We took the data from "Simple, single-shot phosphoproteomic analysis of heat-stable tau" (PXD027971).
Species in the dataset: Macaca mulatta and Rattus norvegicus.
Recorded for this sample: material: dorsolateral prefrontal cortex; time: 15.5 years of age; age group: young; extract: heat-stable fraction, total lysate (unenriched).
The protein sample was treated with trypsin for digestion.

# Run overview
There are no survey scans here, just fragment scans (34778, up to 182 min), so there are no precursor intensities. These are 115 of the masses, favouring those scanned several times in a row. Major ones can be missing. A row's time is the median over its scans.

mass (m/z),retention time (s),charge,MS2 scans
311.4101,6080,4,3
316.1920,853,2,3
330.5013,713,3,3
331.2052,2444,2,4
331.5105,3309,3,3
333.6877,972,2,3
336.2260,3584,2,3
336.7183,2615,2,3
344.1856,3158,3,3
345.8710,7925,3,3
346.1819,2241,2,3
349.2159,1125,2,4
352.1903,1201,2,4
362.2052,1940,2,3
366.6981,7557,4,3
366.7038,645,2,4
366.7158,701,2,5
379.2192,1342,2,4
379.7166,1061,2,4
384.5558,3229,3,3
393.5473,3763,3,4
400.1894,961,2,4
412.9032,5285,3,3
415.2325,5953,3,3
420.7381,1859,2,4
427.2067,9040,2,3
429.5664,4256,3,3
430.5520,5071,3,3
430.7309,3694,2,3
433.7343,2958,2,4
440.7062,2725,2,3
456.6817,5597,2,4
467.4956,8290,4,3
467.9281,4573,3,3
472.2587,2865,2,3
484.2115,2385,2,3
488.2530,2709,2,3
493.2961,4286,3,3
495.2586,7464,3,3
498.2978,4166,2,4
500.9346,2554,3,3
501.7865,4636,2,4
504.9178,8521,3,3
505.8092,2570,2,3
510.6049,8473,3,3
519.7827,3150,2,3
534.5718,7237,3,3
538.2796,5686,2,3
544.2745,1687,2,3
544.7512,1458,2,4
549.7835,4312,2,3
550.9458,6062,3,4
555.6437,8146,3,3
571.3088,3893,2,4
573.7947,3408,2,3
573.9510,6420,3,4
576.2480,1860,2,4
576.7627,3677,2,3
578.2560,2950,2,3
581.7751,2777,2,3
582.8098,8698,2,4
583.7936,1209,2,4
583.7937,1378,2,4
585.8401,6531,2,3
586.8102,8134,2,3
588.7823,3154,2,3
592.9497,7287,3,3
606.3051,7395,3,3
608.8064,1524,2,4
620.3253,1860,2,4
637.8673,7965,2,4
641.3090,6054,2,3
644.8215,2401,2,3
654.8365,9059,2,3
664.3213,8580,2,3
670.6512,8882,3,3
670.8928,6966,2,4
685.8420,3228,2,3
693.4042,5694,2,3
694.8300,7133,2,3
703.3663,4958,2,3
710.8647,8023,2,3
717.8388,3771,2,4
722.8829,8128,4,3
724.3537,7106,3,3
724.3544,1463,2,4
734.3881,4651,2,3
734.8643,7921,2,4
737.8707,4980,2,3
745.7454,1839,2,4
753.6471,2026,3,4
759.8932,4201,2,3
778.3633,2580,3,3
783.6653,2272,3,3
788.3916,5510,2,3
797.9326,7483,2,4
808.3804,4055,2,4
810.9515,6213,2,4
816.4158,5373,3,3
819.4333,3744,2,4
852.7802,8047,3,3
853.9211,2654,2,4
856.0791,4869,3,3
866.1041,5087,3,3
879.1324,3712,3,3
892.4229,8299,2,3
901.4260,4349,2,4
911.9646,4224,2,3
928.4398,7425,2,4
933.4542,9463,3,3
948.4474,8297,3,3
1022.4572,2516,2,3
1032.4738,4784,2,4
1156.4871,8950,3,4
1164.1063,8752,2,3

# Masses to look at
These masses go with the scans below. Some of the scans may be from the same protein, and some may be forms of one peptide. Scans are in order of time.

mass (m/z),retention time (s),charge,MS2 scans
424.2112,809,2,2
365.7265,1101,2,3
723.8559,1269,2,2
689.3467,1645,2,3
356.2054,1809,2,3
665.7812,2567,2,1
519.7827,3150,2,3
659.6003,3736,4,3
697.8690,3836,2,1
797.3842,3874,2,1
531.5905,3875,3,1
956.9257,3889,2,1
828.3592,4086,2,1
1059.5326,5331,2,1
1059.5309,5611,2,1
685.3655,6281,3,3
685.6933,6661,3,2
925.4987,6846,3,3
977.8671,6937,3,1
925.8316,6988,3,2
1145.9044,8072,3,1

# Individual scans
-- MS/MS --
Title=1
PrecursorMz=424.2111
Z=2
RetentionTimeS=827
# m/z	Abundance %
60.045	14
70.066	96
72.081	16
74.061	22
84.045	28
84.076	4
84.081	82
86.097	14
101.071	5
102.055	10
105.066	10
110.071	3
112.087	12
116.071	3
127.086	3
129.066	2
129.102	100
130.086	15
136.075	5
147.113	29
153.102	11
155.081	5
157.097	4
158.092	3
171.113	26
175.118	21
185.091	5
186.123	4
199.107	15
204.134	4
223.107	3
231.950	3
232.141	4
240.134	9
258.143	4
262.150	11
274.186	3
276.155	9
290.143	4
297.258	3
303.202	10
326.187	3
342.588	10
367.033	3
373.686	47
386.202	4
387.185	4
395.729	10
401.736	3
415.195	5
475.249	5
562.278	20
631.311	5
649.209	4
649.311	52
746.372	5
Ions assigned:
y1 +K 147.113
y2 +E 276.155
y4 +AQ 475.249
y5 +S 562.278
y6 +S 649.311
y7 +P 746.372
y7^2 373.686
b2 +TP 199.107
y1-H2O 129.102
y1-NH3 130.086
y3-H2O 386.202
y3-NH3 387.185
a1 74.061
a2 171.113
a3 258.143
int(PS-CO) 157.097
int(PS) 185.091
imm. S 60.045
imm. P 70.066
imm. E-H2O 84.045
imm. K-NH3 84.081
imm. Q 101.071
imm. E 102.055
Top candidate: TPSSAQEK (0.99)
Source protein: Bassoon presynaptic cytomatrix protein (BSN, F7G7A7)

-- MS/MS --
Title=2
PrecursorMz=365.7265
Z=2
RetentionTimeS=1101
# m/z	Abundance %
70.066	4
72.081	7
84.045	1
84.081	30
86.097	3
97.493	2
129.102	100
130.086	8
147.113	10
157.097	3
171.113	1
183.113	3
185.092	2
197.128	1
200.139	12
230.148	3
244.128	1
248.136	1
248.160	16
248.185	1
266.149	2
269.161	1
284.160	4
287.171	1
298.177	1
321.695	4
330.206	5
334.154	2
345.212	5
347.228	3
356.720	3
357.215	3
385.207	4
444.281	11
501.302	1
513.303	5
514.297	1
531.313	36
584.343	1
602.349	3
Ions assigned:
y1 +K 147.113
y2 +T 248.160
y3 +V 347.228
y4 +P 444.281
y5 +S 531.313
y6^2 +K 330.206
b2 +AK 200.139
b3 +S 287.171
b6 +PVT 584.343
y1-H2O 129.102
y1-NH3 130.086
y2-H2O 230.148
y5-H2O 513.303
y6-NH3^2 321.695
b2-NH3 183.113
b3-H2O 269.161
b6-NH3^2 284.160
precursor-H2O^2 356.720
precursor-NH3^2 357.215
int(SP-CO) 157.097
int(SP) 185.092
int(PV) 197.128
int(PVT) 298.177
int(SPVT) 385.207
imm. P 70.066
imm. V 72.081
imm. K-NH3 84.081
Top candidate: AKSPVTK (0.90)
Source protein: Neurofilament medium polypeptide (NEFM, F6XT64)

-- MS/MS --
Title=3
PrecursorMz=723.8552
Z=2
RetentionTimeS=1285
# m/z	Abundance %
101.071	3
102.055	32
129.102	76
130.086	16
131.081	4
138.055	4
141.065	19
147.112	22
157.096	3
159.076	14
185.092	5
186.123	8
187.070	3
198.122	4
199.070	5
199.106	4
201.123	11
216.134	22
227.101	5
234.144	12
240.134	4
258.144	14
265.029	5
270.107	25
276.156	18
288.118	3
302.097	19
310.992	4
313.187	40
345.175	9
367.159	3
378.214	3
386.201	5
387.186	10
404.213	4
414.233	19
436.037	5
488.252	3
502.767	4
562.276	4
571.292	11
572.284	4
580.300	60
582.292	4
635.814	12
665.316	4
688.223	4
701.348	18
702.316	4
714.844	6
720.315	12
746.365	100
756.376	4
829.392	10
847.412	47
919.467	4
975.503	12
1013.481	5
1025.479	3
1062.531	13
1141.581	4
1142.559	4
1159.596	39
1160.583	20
Relative to scan 1, the neutral mass is about 599.29 Da heavier. Recurring here: that scan's y1, y2, y5 and y7.
Ions assigned:
y1 +K 147.112
y2 +E 276.156
y3 +Q 404.213
y5 +SA 562.276
y7 +PS 746.365
y8 +T 847.412
y9 +K 975.503
y9^2 488.252
y10 +S 1062.531
y11 +P 1159.596
y11^2 580.300
b2 +AS 159.076
b3 +E 288.118
b7 701.348
y1-H2O 129.102
y1-NH3 130.086
y2-H2O 258.144
y3-H2O 386.201
y3-NH3 387.186
y8-H2O 829.392
y11-H2O 1141.581
y11-NH3 1142.559
y11-H2O^2 571.292
y12-H2O^2 635.814
b2-H2O 141.065
b3-H2O 270.107
b4-H2O 367.159
b6-H2O 582.292
b11-H2O 1025.479
a2 131.081
precursor-H2O^2 714.844
int(PS-CO) 157.096
int(PS) 185.092
int(SK-H2O) 198.122
int(TP) 199.106
int(SK) 216.134
int(EP) 227.101
int(PSK) 313.187
int(PSKT) 414.233
imm. Q 101.071
imm. E 102.055
Top candidate: ASEPSKTPSSAQEK (0.99)
Source protein: Bassoon presynaptic cytomatrix protein (BSN, F7G7A7)

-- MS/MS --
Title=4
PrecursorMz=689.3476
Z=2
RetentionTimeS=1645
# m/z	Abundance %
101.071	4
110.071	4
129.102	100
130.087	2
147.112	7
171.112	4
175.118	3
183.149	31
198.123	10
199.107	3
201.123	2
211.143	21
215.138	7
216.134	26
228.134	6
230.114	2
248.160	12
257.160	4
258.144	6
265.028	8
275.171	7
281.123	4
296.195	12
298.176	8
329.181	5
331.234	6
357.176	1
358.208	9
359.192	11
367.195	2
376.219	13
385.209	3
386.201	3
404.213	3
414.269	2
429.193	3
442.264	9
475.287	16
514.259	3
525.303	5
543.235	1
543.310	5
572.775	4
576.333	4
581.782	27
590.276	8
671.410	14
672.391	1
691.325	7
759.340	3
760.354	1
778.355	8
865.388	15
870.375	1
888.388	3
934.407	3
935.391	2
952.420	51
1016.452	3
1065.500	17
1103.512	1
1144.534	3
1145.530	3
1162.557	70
Ions assigned:
y1 +K 147.112
y2 +Q 275.171
y3 +E 404.213
y5 +GE 590.276
y6 +T 691.325
y7 +S 778.355
y8 +S 865.388
y9 +S 952.420
y10 +L 1065.500
y11 +P 1162.557
y11^2 581.782
b2 +SK 216.134
b11 1103.512
y1-H2O 129.102
y1-NH3 130.087
y2-H2O 257.160
y2-NH3 258.144
y3-H2O 386.201
y9-H2O 934.407
y9-NH3 935.391
y11-NH3 1145.530
y11-H2O^2 572.775
b2-H2O 198.123
b2-NH3 199.107
int(PL-CO) 183.149
int(LS) 201.123
int(PL) 211.143
int(PLS) 298.176
int(PLSS) 385.209
imm. Q 101.071
Top candidate: SKPLSSSTGEEQK (0.99)
Source protein: Bassoon presynaptic cytomatrix protein (BSN, F7G7A7)

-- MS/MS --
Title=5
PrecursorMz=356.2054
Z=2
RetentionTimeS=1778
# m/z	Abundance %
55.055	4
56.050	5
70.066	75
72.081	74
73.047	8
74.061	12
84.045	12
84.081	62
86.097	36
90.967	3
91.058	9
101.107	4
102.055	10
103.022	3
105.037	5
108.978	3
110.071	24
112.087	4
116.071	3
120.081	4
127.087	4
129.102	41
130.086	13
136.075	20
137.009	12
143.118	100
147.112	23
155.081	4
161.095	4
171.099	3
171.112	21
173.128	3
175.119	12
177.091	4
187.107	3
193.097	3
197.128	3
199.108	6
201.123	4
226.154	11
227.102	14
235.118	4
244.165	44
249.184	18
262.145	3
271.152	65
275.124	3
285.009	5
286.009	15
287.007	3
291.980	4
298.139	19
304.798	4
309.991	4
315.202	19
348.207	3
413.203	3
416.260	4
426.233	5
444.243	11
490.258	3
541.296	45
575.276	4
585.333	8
Ions assigned:
y1 +K 147.112
y2 +P 244.165
y3 +A 315.202
y4 +E 444.243
y5 +P 541.296
y5^2 271.152
b2 +AV 171.112
y1-H2O 129.102
y1-NH3 130.086
y2-H2O 226.154
y4-H2O 426.233
y5-H2O^2 262.145
a2 143.118
int(VP) 197.128
int(PE-CO) 199.108
int(PE) 227.102
int(PEA) 298.139
imm. P 70.066
imm. V 72.081
imm. E-H2O 84.045
imm. K-NH3 84.081
imm. K 101.107
imm. E 102.055
Top candidate: AVPEAPK (0.80) or none of these (0.20)
Source protein: Bassoon presynaptic cytomatrix protein (BSN, F7G7A7), if the peptide is right

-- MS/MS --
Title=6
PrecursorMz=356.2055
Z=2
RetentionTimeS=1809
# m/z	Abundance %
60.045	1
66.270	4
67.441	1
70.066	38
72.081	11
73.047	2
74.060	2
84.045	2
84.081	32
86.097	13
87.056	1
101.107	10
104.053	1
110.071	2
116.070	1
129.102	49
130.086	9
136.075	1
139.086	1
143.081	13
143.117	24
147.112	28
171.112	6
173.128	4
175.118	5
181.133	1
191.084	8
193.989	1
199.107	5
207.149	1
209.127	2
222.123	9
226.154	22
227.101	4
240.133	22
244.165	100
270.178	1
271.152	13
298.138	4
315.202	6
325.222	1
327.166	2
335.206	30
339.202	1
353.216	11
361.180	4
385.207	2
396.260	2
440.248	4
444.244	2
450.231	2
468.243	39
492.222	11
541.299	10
Ions assigned:
y1 +K 147.112
y2 +P 244.165
y3 +A 315.202
y4 +E 444.244
y5 +P 541.299
y5^2 271.152
b2 +AV 171.112
b5 +PEA 468.243
y1-H2O 129.102
y1-NH3 130.086
y2-H2O 226.154
b5-H2O 450.231
a2 143.117
a5 440.248
int(PE-CO) 199.107
int(PE) 227.101
int(PEA) 298.138
imm. P 70.066
imm. V 72.081
imm. E-H2O 84.045
imm. K-NH3 84.081
imm. K 101.107
Top candidate: AVPEAPK (0.70) or none of these (0.30)
Source protein: Bassoon presynaptic cytomatrix protein (BSN, F7G7A7), if the peptide is right

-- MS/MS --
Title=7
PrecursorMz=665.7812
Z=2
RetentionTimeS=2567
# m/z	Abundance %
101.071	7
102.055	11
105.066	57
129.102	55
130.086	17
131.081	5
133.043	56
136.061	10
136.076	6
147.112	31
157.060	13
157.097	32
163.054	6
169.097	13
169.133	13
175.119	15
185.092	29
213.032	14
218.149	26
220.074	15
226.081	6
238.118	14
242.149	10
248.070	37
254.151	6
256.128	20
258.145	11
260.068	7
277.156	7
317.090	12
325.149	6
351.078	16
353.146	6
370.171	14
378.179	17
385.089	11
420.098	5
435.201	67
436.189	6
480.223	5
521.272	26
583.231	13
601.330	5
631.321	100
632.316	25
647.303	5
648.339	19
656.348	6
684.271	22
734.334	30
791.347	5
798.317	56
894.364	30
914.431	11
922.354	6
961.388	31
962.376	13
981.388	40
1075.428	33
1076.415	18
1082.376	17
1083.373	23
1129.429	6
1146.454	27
Ions assigned:
y1 +R 175.119
y4 +TTC 480.223
y5 +C 583.231
y7 +NT 798.317
y8 +Y 961.388
y9 +N 1075.428
y10 +A 1146.454
b2 +SP 185.092
b3 +A 256.128
b4 +N 370.171
y10-NH3 1129.429
b3-H2O 238.118
b4-NH3 353.146
a2 157.097
imm. Y 136.076
Top candidate: SPANYNTCTTCR (0.99)
Source protein: Bassoon presynaptic cytomatrix protein (BSN, F7G7A7)

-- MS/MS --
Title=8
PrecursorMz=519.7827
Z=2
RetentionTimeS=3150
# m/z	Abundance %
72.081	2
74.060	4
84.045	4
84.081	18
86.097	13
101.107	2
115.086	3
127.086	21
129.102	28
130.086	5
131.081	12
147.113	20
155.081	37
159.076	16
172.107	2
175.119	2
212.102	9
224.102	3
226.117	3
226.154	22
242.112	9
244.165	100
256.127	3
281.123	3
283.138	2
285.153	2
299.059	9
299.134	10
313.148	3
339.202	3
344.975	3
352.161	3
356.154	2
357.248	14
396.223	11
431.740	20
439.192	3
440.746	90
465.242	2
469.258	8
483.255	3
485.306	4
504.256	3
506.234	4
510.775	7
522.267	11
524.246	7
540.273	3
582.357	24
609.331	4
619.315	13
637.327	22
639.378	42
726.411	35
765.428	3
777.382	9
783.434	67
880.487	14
Ions assigned:
y1 +K 147.113
y2 +P 244.165
y3 +L 357.248
y5 +GA 485.306
y6 +P 582.357
y7 +G 639.378
y8 +S 726.411
y9 +G 783.434
y10 +P 880.487
y10^2 440.746
y11^2 +G 469.258
b2 +TG 159.076
b3 +P 256.127
b4 +G 313.148
y1-H2O 129.102
y1-NH3 130.086
y2-H2O 226.154
y9-H2O 765.428
y10-H2O^2 431.740
b6-H2O 439.192
b10-H2O 777.382
a1 74.060
a2 131.081
a4 285.153
precursor-H2O^2 510.775
int(GP-CO) 127.086
int(GP) 155.081
int(GPG) 212.102
int(PGS-H2O) 224.102
int(PGA) 226.117
int(PGS) 242.112
int(GPGA) 283.138
int(GPGS) 299.134
int(PGAL) 339.202
imm. K-NH3 84.081
imm. L/I 86.097
imm. K 101.107
Top candidate: TGPGSGPGALPK (0.99)
Source protein: Bassoon presynaptic cytomatrix protein (BSN, F7G7A7)

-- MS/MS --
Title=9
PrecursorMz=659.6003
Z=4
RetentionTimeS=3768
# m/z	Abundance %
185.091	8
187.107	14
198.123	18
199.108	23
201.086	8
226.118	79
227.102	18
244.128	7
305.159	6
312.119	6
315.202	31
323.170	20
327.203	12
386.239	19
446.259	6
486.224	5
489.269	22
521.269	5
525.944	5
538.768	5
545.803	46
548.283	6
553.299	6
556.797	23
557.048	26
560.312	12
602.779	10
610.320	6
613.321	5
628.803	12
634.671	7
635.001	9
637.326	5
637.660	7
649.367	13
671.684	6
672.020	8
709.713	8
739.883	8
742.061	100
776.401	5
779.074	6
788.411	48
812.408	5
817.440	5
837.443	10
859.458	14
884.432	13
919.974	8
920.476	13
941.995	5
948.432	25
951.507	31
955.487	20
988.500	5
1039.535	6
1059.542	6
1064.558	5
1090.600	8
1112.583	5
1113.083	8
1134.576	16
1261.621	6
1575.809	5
Ions assigned:
y3 +PAK 315.202
y4 +A 386.239
y9 837.443
y11 +PR 1090.600
y11^2 545.803
y12^2 +E 610.320
y15^2 +STA 739.883
y16 +P 1575.809
y16^2 788.411
y16^3 525.944
y19^2 +PTK 951.507
y19^3 634.671
y21^3 +PQ 709.713
y22^2 +P 1112.583
y22^3 742.061
b2 +VS 187.107
y13-NH3^2 637.326
int(PAG) 226.118
int(PQP) 323.170
int(PTK) 327.203
int(PPQPT) 521.269
int(PQPPQ) 548.283
int(PPQPTK) 649.367
y19^3 M+1 635.001
y22^2 M+1 1113.083
Top candidate: VSPQPPQPTKPSTAEPRPPAGEAPAK (0.90)
Source protein: Bassoon presynaptic cytomatrix protein (BSN, F7G7A7)

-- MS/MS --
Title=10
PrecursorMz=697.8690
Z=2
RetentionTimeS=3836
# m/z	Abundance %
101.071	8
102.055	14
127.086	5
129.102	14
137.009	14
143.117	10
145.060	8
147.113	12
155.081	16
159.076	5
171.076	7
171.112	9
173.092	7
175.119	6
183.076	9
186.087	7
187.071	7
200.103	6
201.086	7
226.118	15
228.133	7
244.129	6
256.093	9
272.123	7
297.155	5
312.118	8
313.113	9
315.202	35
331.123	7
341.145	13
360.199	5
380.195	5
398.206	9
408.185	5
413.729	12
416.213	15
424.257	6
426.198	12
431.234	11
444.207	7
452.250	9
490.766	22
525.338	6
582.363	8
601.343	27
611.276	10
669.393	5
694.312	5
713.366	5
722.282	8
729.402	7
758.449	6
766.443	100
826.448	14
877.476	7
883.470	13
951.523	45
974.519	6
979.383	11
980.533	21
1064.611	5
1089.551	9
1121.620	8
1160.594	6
Ions assigned:
y1 +K 147.113
y3 +PA 315.202
y5 +PL 525.338
y6 +G 582.363
y7 +S 669.393
y8 +P 766.443
y10 +GQ 951.523
y11 +L 1064.611
y12 +G 1121.620
b2 +GS 145.060
b4 +Q(deam)G 331.123
b5 +L 444.207
y1-H2O 129.102
y9-NH3 877.476
b3-H2O 256.093
b4-H2O 313.113
b5-H2O 426.198
b7-H2O 611.276
a5 416.213
int(GLG) 228.133
int(PSGPL) 452.250
imm. Q 101.071
Top candidate: GSQ(deam)GLGQPSGPLPAK (0.98)
Source protein: Bassoon presynaptic cytomatrix protein (BSN, F7G7A7)

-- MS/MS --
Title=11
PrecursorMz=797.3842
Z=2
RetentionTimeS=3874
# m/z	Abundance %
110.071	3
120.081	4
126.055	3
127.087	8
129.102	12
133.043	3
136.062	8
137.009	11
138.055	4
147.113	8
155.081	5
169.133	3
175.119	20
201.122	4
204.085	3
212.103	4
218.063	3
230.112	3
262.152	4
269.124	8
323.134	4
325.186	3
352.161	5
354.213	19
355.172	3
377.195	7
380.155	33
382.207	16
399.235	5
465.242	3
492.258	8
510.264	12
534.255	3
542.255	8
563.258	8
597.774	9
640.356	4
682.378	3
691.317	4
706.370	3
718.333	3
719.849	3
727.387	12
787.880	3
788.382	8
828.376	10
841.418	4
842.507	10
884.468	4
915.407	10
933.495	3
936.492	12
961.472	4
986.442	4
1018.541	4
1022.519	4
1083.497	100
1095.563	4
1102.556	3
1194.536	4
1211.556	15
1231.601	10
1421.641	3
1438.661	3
Ions assigned:
y1 +R 175.119
y3 +MA 377.195
y5 +GE 563.258
y6 +Q 691.317
y7 +H 828.376
y8 +S 915.407
y9 +A 986.442
y10 +P 1083.497
y10^2 542.255
y11 +Q 1211.556
y14^2 +GGL 719.849
b2 +GP 155.081
b3 +G 212.103
b4 +G 269.124
b5 +L 382.207
b6 +Q 510.264
y11-NH3 1194.536
y11-NH3^2 597.774
b6-H2O 492.258
a2 127.087
a5 354.213
precursor-H2O^2 787.880
int(PGGL) 325.186
imm. H 110.071
precursor-H2O^2 M+1 788.382
Top candidate: GPGGLQPASHQGEMAR selected as M+1 (0.99)
Source protein: a variant or close relative of Bassoon presynaptic cytomatrix protein (BSN, F7G7A7)

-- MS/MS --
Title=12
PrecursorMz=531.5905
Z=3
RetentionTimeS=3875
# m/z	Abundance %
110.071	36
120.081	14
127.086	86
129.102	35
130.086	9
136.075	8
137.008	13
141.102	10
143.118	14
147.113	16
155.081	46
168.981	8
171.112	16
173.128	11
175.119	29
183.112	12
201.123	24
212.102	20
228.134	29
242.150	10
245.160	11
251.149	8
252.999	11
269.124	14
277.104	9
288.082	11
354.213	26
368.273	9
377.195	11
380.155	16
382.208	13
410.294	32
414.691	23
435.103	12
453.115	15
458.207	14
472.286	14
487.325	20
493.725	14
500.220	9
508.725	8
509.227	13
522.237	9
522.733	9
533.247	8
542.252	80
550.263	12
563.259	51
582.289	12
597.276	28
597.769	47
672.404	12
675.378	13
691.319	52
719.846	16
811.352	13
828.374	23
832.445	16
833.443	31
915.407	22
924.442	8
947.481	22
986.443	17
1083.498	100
Ions assigned:
y1 +R 175.119
y3 +MA 377.195
y5 +GE 563.259
y6 +Q 691.319
y7 +H 828.374
y7^2 414.691
y8 +S 915.407
y8^2 458.207
y9 +A 986.443
y9^2 493.725
y10 +P 1083.498
y10^2 542.252
y14^2 719.846
b2 +GP 155.081
b3 +G 212.102
b4 +G 269.124
b5 +L 382.208
y7-NH3 811.352
y10-H2O^2 533.247
y11-H2O^2 597.276
y11-NH3^2 597.769
a2 127.086
a5 354.213
int(GL-CO) 143.118
int(GL) 171.112
int(GGL) 228.134
int(LQ) 242.150
imm. H 110.071
Top candidate: GPGGLQPASHQGEMAR (0.99)
Source protein: a variant or close relative of Bassoon presynaptic cytomatrix protein (BSN, F7G7A7)

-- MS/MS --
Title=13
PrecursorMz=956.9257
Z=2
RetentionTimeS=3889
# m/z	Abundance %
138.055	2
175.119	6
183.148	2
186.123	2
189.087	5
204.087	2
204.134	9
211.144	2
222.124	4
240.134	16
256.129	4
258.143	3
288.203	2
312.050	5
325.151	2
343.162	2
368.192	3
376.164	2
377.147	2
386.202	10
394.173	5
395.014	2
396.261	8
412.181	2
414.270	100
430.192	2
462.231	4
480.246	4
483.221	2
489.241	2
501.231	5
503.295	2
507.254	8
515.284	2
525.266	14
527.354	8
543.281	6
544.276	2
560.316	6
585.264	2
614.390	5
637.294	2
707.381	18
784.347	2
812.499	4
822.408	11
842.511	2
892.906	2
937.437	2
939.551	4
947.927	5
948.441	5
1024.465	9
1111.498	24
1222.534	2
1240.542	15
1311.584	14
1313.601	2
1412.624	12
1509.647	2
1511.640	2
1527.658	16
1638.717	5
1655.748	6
Ions assigned:
y1 +R 175.119
y2 +L 288.203
y4 +SQ 503.295
y5 +G 560.316
y6 +F 707.381
y7 +D 822.408
y8 +D 937.437
y9 +S 1024.465
y10 +S 1111.498
y11 +E 1240.542
y12 +A 1311.584
y13 +T 1412.624
y14 +D 1527.658
b2 +EK 258.143
b3 +Q 386.202
b4 +D 501.231
y5-NH3 543.281
y11-H2O 1222.534
y14-H2O 1509.647
b2-H2O 240.134
b3-H2O 368.192
b4-H2O 483.221
b7-H2O 784.347
precursor-H2O^2 947.927
Top candidate: EKQDTAESSDDFGSQLR (0.99)
Source protein: Bassoon presynaptic cytomatrix protein (BSN, F7G7A7)

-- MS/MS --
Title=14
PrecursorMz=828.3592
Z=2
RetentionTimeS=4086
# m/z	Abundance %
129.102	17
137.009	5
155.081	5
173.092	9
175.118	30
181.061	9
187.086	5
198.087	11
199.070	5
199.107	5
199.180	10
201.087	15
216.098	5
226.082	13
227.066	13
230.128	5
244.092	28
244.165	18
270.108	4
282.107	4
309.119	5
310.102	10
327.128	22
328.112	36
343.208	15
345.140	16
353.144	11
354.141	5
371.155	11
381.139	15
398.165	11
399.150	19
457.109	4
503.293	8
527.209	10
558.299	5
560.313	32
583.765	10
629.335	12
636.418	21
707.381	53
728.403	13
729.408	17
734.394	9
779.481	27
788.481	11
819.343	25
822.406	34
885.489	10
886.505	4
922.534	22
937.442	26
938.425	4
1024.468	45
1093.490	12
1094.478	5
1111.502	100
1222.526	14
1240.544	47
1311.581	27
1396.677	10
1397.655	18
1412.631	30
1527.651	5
Relative to scan 13, this peptide measures about 257.13 Da lighter. The peaks in common include scan 13's y7, y8, y9, y10, y11, y12, y13 and y14. Moved by the same mass: scan 13's b4 to 244.092 (b2 here).
Ions assigned:
y1 +R 175.118
y4 +SQL 503.293
y5 +G 560.313
y6 +F 707.381
y7 +D 822.406
y8 +D 937.442
y9 +S 1024.468
y10 +S 1111.502
y11 +E 1240.544
y12 +A 1311.581
y13 +T 1412.631
y14 +D 1527.651
b2 +QD 244.092
b3 +T 345.140
y10-H2O 1093.490
y10-NH3 1094.478
y11-H2O 1222.526
b2-H2O 226.082
b2-NH3 227.066
b3-H2O 327.128
b3-NH3 328.112
b4-H2O 398.165
b4-NH3 399.150
b5-H2O 527.209
a2 216.098
int(TA-H2O) 155.081
int(TA) 173.092
int(AE) 201.087
Top candidate: QDTAESSDDFGSQLR (0.99)
Source protein: Bassoon presynaptic cytomatrix protein (BSN, F7G7A7)

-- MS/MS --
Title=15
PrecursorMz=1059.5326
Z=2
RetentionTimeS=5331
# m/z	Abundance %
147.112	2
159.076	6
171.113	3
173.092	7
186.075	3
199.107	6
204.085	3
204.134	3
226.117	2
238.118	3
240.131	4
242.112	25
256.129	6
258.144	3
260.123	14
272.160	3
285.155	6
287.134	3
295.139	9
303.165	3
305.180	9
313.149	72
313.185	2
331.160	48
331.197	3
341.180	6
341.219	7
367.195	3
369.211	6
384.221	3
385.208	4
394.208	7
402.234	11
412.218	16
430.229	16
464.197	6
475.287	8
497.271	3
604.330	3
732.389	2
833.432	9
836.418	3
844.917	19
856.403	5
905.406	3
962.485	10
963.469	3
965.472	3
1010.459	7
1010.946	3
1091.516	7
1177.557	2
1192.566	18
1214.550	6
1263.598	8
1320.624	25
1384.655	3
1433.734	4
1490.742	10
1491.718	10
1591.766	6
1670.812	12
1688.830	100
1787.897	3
Ions assigned:
y1 +K 147.112
y2 +G 204.134
y3 +T 305.180
y5 +GL 475.287
y6 +E 604.330
y7 +Q 732.389
y8 +T 833.432
y9 +Q(deam) 962.485
y10 +E 1091.516
y11 +T 1192.566
y12 +A 1263.598
y13 +G 1320.624
y15 +GL 1490.742
y16 +T 1591.766
y17 +P 1688.830
y17^2 844.917
y18 +V 1787.897
b2 +SA 159.076
b3 +T 260.123
b4 +A 331.160
b5 +V 430.229
y17-H2O 1670.812
b3-H2O 242.112
b4-H2O 313.149
b5-H2O 412.218
a4 303.165
a5 402.234
int(AV) 171.113
int(AT) 173.092
int(PT) 199.107
int(PTG-H2O) 238.118
int(PTG) 256.129
int(TAV) 272.160
int(TAVP) 369.211
int(PTGLGA) 497.271
Top candidate: SATAVPTGLGATEQ(deam)TQEGLTGK (0.99)
Source protein: Bassoon presynaptic cytomatrix protein (BSN, F7G7A7)

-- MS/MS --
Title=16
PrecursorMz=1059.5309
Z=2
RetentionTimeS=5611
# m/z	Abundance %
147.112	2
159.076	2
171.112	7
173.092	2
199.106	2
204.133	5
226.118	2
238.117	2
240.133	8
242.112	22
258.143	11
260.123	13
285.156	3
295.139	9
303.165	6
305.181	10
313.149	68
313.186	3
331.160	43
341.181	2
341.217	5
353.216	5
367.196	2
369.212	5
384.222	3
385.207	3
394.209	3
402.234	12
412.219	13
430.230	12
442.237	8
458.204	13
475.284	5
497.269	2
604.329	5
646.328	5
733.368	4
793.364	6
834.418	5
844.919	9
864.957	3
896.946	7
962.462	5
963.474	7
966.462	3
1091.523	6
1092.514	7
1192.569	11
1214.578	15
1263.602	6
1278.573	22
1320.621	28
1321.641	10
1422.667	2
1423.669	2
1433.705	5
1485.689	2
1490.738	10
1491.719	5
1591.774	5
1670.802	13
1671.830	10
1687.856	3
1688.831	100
Same precursor as scan 15, but 5 min later. A modification may sit on another residue here, which would move the fragments between the two sites. Shared peaks include scan 15's y10, y11, y12, y13, y15, y16, y17 and y17^2.
Ions assigned:
y1 +K 147.112
y2 +G 204.133
y3 +T 305.181
y5 +GL 475.284
y6 +E 604.329
y7 +Q(deam) 733.368
y8 +T 834.418
y10 +EQ 1091.523
y11 +T 1192.569
y12 +A 1263.602
y13 +G 1320.621
y14 +L 1433.705
y15 +G 1490.738
y16 +T 1591.774
y17 +P 1688.831
y17^2 844.919
b2 +SA 159.076
b3 +T 260.123
b4 +A 331.160
b5 +V 430.230
y17-H2O 1670.802
b3-H2O 242.112
b4-H2O 313.149
b5-H2O 412.219
a4 303.165
a5 402.234
int(AV) 171.112
int(AT) 173.092
int(PT) 199.106
int(TAVP) 369.212
int(PTGLGA) 497.269
Top candidate: SATAVPTGLGATEQTQ(deam)EGLTGK (0.99)
Source protein: Bassoon presynaptic cytomatrix protein (BSN, F7G7A7)

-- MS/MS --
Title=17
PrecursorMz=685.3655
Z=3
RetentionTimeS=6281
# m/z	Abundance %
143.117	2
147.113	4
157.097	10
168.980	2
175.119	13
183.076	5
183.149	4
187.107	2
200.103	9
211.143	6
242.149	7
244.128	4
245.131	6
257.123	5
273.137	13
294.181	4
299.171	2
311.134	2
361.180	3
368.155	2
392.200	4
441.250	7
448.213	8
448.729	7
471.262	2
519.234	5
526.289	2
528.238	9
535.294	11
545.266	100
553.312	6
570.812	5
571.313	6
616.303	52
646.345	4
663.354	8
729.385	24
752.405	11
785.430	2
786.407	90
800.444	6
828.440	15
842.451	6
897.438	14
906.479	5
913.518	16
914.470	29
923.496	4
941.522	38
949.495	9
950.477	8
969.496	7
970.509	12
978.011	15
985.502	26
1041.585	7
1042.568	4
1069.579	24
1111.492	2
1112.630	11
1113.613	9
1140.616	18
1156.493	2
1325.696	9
Ions assigned:
y1 +R 175.119
y3 +GE 361.180
y4 +S 448.213
y5 +P 545.266
y5^2 273.137
y6 +A 616.303
y7 +L 729.385
y8 +G 786.407
y9 +Q 914.470
y10 +A 985.502
y18^2 949.495
y19^2 +G 978.011
b2 +VG 157.097
b3 +S 244.128
b8 828.440
b9 +L 941.522
b9^2 471.262
b10 +Q 1069.579
b10^2 535.294
b11 +A 1140.616
b11^2 570.812
b13 +QG 1325.696
b13^2 663.354
y5-NH3 528.238
y9-NH3 897.438
y9-H2O^2 448.729
y19-NH3^2 969.496
b10-H2O^2 526.289
a8 800.444
a10 1041.585
int(PL-CO) 183.149
int(QA) 200.103
int(PL) 211.143
int(LQ) 242.149
int(AQG) 257.123
int(QGL) 299.171
b11^2 M+1 571.313
Top candidate: VGSSMRPLLQAQGLAPSGER (0.99)
Source protein: Bassoon presynaptic cytomatrix protein (BSN, F7G7A7)

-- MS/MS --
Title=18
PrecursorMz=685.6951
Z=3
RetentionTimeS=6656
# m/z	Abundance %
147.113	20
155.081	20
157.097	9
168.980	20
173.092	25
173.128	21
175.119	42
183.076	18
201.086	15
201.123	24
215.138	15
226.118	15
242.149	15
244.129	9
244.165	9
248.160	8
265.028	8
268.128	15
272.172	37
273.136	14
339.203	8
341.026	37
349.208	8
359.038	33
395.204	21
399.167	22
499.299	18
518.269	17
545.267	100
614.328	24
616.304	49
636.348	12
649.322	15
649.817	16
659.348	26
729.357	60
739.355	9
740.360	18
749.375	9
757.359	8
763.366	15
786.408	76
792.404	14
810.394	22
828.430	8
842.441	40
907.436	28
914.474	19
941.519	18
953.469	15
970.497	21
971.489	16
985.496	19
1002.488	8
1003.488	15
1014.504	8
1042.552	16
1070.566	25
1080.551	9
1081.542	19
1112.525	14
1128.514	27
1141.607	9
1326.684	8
Compared with scan 17, this peptide measures about 0.99 Da heavier. The peaks in common include scan 17's b9, y1, y5, y5^2, y6, y8, y9 and y10. Shifted by that mass: that scan's b10 to 1070.566, b11 to 1141.607, b13 to 1326.684.
Ions assigned:
y1 +R 175.119
y5 545.267
y5^2 273.136
y6 +A 616.304
y8 +GL 786.408
y9 +Q 914.474
y10 +A 985.496
y12^2 +LQ(deam) 614.328
b2 +VG 157.097
b3 +S 244.129
b8 828.430
b9 +L 941.519
b10 +Q(deam) 1070.566
b11 +A 1141.607
b13 +QG 1326.684
b3-H2O 226.118
int(GLA) 242.149
int(GLAP) 339.203
Top candidate: VGSSMRPLLQ(deam)AQGLAPSGER (0.99)
Source protein: Bassoon presynaptic cytomatrix protein (BSN, F7G7A7)

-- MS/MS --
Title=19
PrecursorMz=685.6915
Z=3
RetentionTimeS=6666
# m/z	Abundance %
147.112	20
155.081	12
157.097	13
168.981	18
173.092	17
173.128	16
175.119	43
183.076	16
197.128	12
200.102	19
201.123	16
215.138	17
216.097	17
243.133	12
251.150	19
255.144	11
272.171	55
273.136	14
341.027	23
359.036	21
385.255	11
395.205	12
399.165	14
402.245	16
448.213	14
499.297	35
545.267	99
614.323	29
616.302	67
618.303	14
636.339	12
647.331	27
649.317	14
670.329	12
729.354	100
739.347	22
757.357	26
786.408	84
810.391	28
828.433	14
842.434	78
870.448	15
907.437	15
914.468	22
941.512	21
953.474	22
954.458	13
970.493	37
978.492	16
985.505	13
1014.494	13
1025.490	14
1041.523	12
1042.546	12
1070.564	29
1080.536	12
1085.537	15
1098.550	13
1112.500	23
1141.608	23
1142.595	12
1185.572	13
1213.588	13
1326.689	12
The same precursor as scan 18 and at about the same time. Shared peaks include that scan's y1, y5, y5^2, y6, y8, y9, y10 and y12^2.
Ions assigned:
y1 +R 175.119
y4 +SGE 448.213
y5 +P 545.267
y5^2 273.136
y6 +A 616.302
y8 +GL 786.408
y9 +Q 914.468
y10 +A 985.505
y12^2 +LQ(deam) 614.323
y19^2 978.492
b2 +VG 157.097
b6 618.303
b8 +PL 828.433
b9 +L 941.512
b10 +Q(deam) 1070.564
b11 +A 1141.608
b13 +QG 1326.689
y4-NH3^2 216.097
Top candidate: VGSSMRPLLQ(deam)AQGLAPSGER (0.99)
Source protein: Bassoon presynaptic cytomatrix protein (BSN, F7G7A7)

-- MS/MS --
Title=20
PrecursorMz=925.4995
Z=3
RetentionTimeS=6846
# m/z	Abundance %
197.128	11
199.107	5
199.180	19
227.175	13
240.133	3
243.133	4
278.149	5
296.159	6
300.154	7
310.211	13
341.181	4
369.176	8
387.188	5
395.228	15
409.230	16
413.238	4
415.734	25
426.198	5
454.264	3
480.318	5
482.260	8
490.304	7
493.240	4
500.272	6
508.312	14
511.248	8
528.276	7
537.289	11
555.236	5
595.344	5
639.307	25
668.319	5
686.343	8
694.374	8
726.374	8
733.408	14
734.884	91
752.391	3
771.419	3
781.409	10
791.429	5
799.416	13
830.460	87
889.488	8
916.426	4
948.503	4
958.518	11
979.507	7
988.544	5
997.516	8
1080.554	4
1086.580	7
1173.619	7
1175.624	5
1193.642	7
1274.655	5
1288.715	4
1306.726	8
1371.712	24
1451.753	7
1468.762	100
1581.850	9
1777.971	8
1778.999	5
Ions assigned:
y3 +PHR 409.230
y5 +GA 537.289
y7 +PV 733.408
y8 +P 830.460
y8^2 415.734
y9 +Q 958.518
y10 +Q 1086.580
y11 +S 1173.619
y12 +T 1274.655
y13 +P 1371.712
y14 +P 1468.762
y14^2 734.884
y15 +L 1581.850
y15^2 791.429
y17 +PV 1777.971
y17^2 889.488
y19^2 +PT 988.544
b2 +LL 227.175
b4 +EG 413.238
b5 +S 500.272
b8 +LGE 799.416
b10 +PT 997.516
b12 +PV 1193.642
b13 +L 1306.726
y14-NH3 1451.753
y14-NH3^2 726.374
b4-H2O 395.228
b5-H2O 482.260
b6-H2O 595.344
b8-H2O 781.409
b10-H2O 979.507
b12-H2O 1175.624
b13-H2O 1288.715
a2 199.180
a8 771.419
int(PV) 197.128
int(PT) 199.107
int(LE) 243.133
int(PTP-H2O) 278.149
int(PTP) 296.159
int(LEG) 300.154
int(PVL) 310.211
int(LEGS) 387.188
int(PTPVL) 508.312
int(PPTSQ) 511.248
int(PPTSQQ) 639.307
Top candidate: LLEGSLGEPTPVLPPTSQQPPVGAPHR (0.99)
Source protein: Bassoon presynaptic cytomatrix protein (BSN, F7G7A7)

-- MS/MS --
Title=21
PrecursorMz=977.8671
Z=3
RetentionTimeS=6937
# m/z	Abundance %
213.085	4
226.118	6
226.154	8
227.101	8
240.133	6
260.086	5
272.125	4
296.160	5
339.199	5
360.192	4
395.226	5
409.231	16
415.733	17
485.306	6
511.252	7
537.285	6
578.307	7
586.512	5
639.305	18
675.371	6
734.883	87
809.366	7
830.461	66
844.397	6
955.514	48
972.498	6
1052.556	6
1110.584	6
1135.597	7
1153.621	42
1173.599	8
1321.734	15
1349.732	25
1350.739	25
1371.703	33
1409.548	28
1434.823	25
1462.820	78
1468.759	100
Ions assigned:
y3 +PHR 409.231
y5 +GA 537.285
y8 +PPV 830.461
y8^2 415.733
y11 +SQQ 1173.599
y13 +PT 1371.703
y14 +P 1468.759
y14^2 734.883
b9 955.514
b10 +P 1052.556
b11 +T 1153.621
b13 +PV 1349.732
b13^2 675.371
b14 +L 1462.820
y11-H2O^2 578.307
b11-H2O 1135.597
a13 1321.734
a14 1434.823
int(QP) 226.118
int(EP) 227.101
int(PTP) 296.160
int(PTPV) 395.226
int(PPTSQ) 511.252
int(PPTSQQ) 639.305
b13 M+1 1350.739
Top candidate: RLLEGSLGEPTPVLPPTSQQPPVGAPHR selected as M+1 (0.90)
Source protein: Bassoon presynaptic cytomatrix protein (BSN, F7G7A7)

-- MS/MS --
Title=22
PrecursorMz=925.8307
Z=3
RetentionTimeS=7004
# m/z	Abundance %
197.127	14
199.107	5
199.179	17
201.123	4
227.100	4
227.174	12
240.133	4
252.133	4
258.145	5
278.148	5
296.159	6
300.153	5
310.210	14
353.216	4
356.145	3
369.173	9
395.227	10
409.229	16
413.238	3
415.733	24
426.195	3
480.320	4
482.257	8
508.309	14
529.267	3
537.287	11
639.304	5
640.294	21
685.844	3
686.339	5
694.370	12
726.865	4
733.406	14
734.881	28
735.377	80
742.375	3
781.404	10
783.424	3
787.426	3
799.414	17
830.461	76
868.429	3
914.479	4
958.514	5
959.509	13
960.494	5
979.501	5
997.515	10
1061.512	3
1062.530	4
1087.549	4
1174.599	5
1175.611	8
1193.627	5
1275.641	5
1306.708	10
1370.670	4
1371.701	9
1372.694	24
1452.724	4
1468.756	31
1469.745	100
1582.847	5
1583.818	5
Against scan 20, this peptide measures about 0.99 Da heavier. The peaks in common include scan 20's b10, b12, b13, y3, y5, y7, y8 and y8^2. Moved by the same mass: scan 20's y9 to 959.509, y10 to 1087.549, y11 to 1174.599, y12 to 1275.641, y13 to 1372.694.
Ions assigned:
y3 +PHR 409.229
y5 +GA 537.287
y7 +PV 733.406
y8 +P 830.461
y8^2 415.733
y9 +Q(deam) 959.509
y10 +Q 1087.549
y11 +S 1174.599
y12 +T 1275.641
y13 +P 1372.694
y14 +P 1469.745
y14^2 735.377
b2 +LL 227.174
b4 +EG 413.238
b8 799.414
b10 +PT 997.515
b12 +PV 1193.627
b13 +L 1306.708
y14-NH3 1452.724
y14-NH3^2 726.865
b4-H2O 395.227
b5-H2O 482.257
b8-H2O 781.404
b10-H2O 979.501
a2 199.179
int(PV) 197.127
int(PT) 199.107
int(SL) 201.123
int(EP) 227.100
int(GSL-H2O) 240.133
int(GSL) 258.145
int(PTP-H2O) 278.148
int(PTP) 296.159
int(LEG) 300.153
int(PVL) 310.210
int(PTPVL) 508.309
int(PPTSQQ(deam)) 640.294
Top candidate: LLEGSLGEPTPVLPPTSQQ(deam)PPVGAPHR (0.60) or LLEGSLGEPTPVLPPTSQ(deam)QPPVGAPHR (0.40)
Too few site-determining ions to place the modification firmly.
Source protein: Bassoon presynaptic cytomatrix protein (BSN, F7G7A7)

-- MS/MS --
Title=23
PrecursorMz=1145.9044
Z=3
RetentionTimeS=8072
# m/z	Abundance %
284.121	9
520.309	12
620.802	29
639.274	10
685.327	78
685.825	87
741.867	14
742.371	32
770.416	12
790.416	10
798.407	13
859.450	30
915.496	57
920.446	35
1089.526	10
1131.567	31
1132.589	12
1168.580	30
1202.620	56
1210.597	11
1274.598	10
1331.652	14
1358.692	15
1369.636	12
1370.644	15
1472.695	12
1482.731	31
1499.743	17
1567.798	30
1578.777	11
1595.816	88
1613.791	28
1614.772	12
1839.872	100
Ions assigned:
y10 915.496
y12 +TD 1131.567
y13 +A 1202.620
y14 +E 1331.652
y16 +PA 1499.743
y18 +GG 1613.791
y20 +PE 1839.872
y20^2 920.446
b11^2 620.802
b12 +E 1369.636
b12^2 685.327
b13 +L 1482.731
b13^2 741.867
b14 +L 1595.816
b14^2 798.407
y23-NH3^2 1089.526
b14-NH3 1578.777
int(PEG) 284.121
b12^2 M+1 685.825
b13^2 M+1 742.371
b12 M+1 1370.644
Top candidate: RLPHNATTGYEELLPEGGPAEATDGSGALQGGLR selected as M+1 (0.90)
Source protein: Bassoon presynaptic cytomatrix protein (BSN, F7G7A7)

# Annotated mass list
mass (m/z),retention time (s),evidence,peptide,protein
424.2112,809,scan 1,TPSSAQEK,BSN
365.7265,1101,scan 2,AKSPVTK,NEFM
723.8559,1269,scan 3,ASEPSKTPSSAQEK,BSN
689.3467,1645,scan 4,SKPLSSSTGEEQK,BSN
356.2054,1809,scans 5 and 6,AVPEAPK (uncertain),"BSN, if the peptide is right"
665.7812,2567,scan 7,SPANYNTCTTCR,BSN
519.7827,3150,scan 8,TGPGSGPGALPK,BSN
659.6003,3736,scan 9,VSPQPPQPTKPSTAEPRPPAGEAPAK,BSN
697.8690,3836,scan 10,GSQ(deam)GLGQPSGPLPAK,BSN
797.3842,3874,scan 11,GPGGLQPASHQGEMAR selected as M+1,a variant or close relative of BSN
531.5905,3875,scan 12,GPGGLQPASHQGEMAR,a variant or close relative of BSN
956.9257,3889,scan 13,EKQDTAESSDDFGSQLR,BSN
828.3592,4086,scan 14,QDTAESSDDFGSQLR,BSN
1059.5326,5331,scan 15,SATAVPTGLGATEQ(deam)TQEGLTGK,BSN
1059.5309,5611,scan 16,SATAVPTGLGATEQTQ(deam)EGLTGK,BSN
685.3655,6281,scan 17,VGSSMRPLLQAQGLAPSGER,BSN
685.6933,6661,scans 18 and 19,VGSSMRPLLQ(deam)AQGLAPSGER,BSN
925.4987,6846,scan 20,LLEGSLGEPTPVLPPTSQQPPVGAPHR,BSN
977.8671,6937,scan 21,RLLEGSLGEPTPVLPPTSQQPPVGAPHR selected as M+1,BSN
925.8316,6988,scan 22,LLEGSLGEPTPVLPPTSQQ(deam)PPVGAPHR (site uncertain),BSN
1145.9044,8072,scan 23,RLPHNATTGYEELLPEGGPAEATDGSGALQGGLR selected as M+1,BSN

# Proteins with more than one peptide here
- Scans 1, 3, 4, 7, 8, 9, 10, 11, 12, 13, 14, 15, 16, 17, 18, 19, 20, 21, 22 and 23: 15 peptides of Bassoon presynaptic cytomatrix protein (BSN, F7G7A7) or of its close relatives. Scans 5 and 6 may belong here too.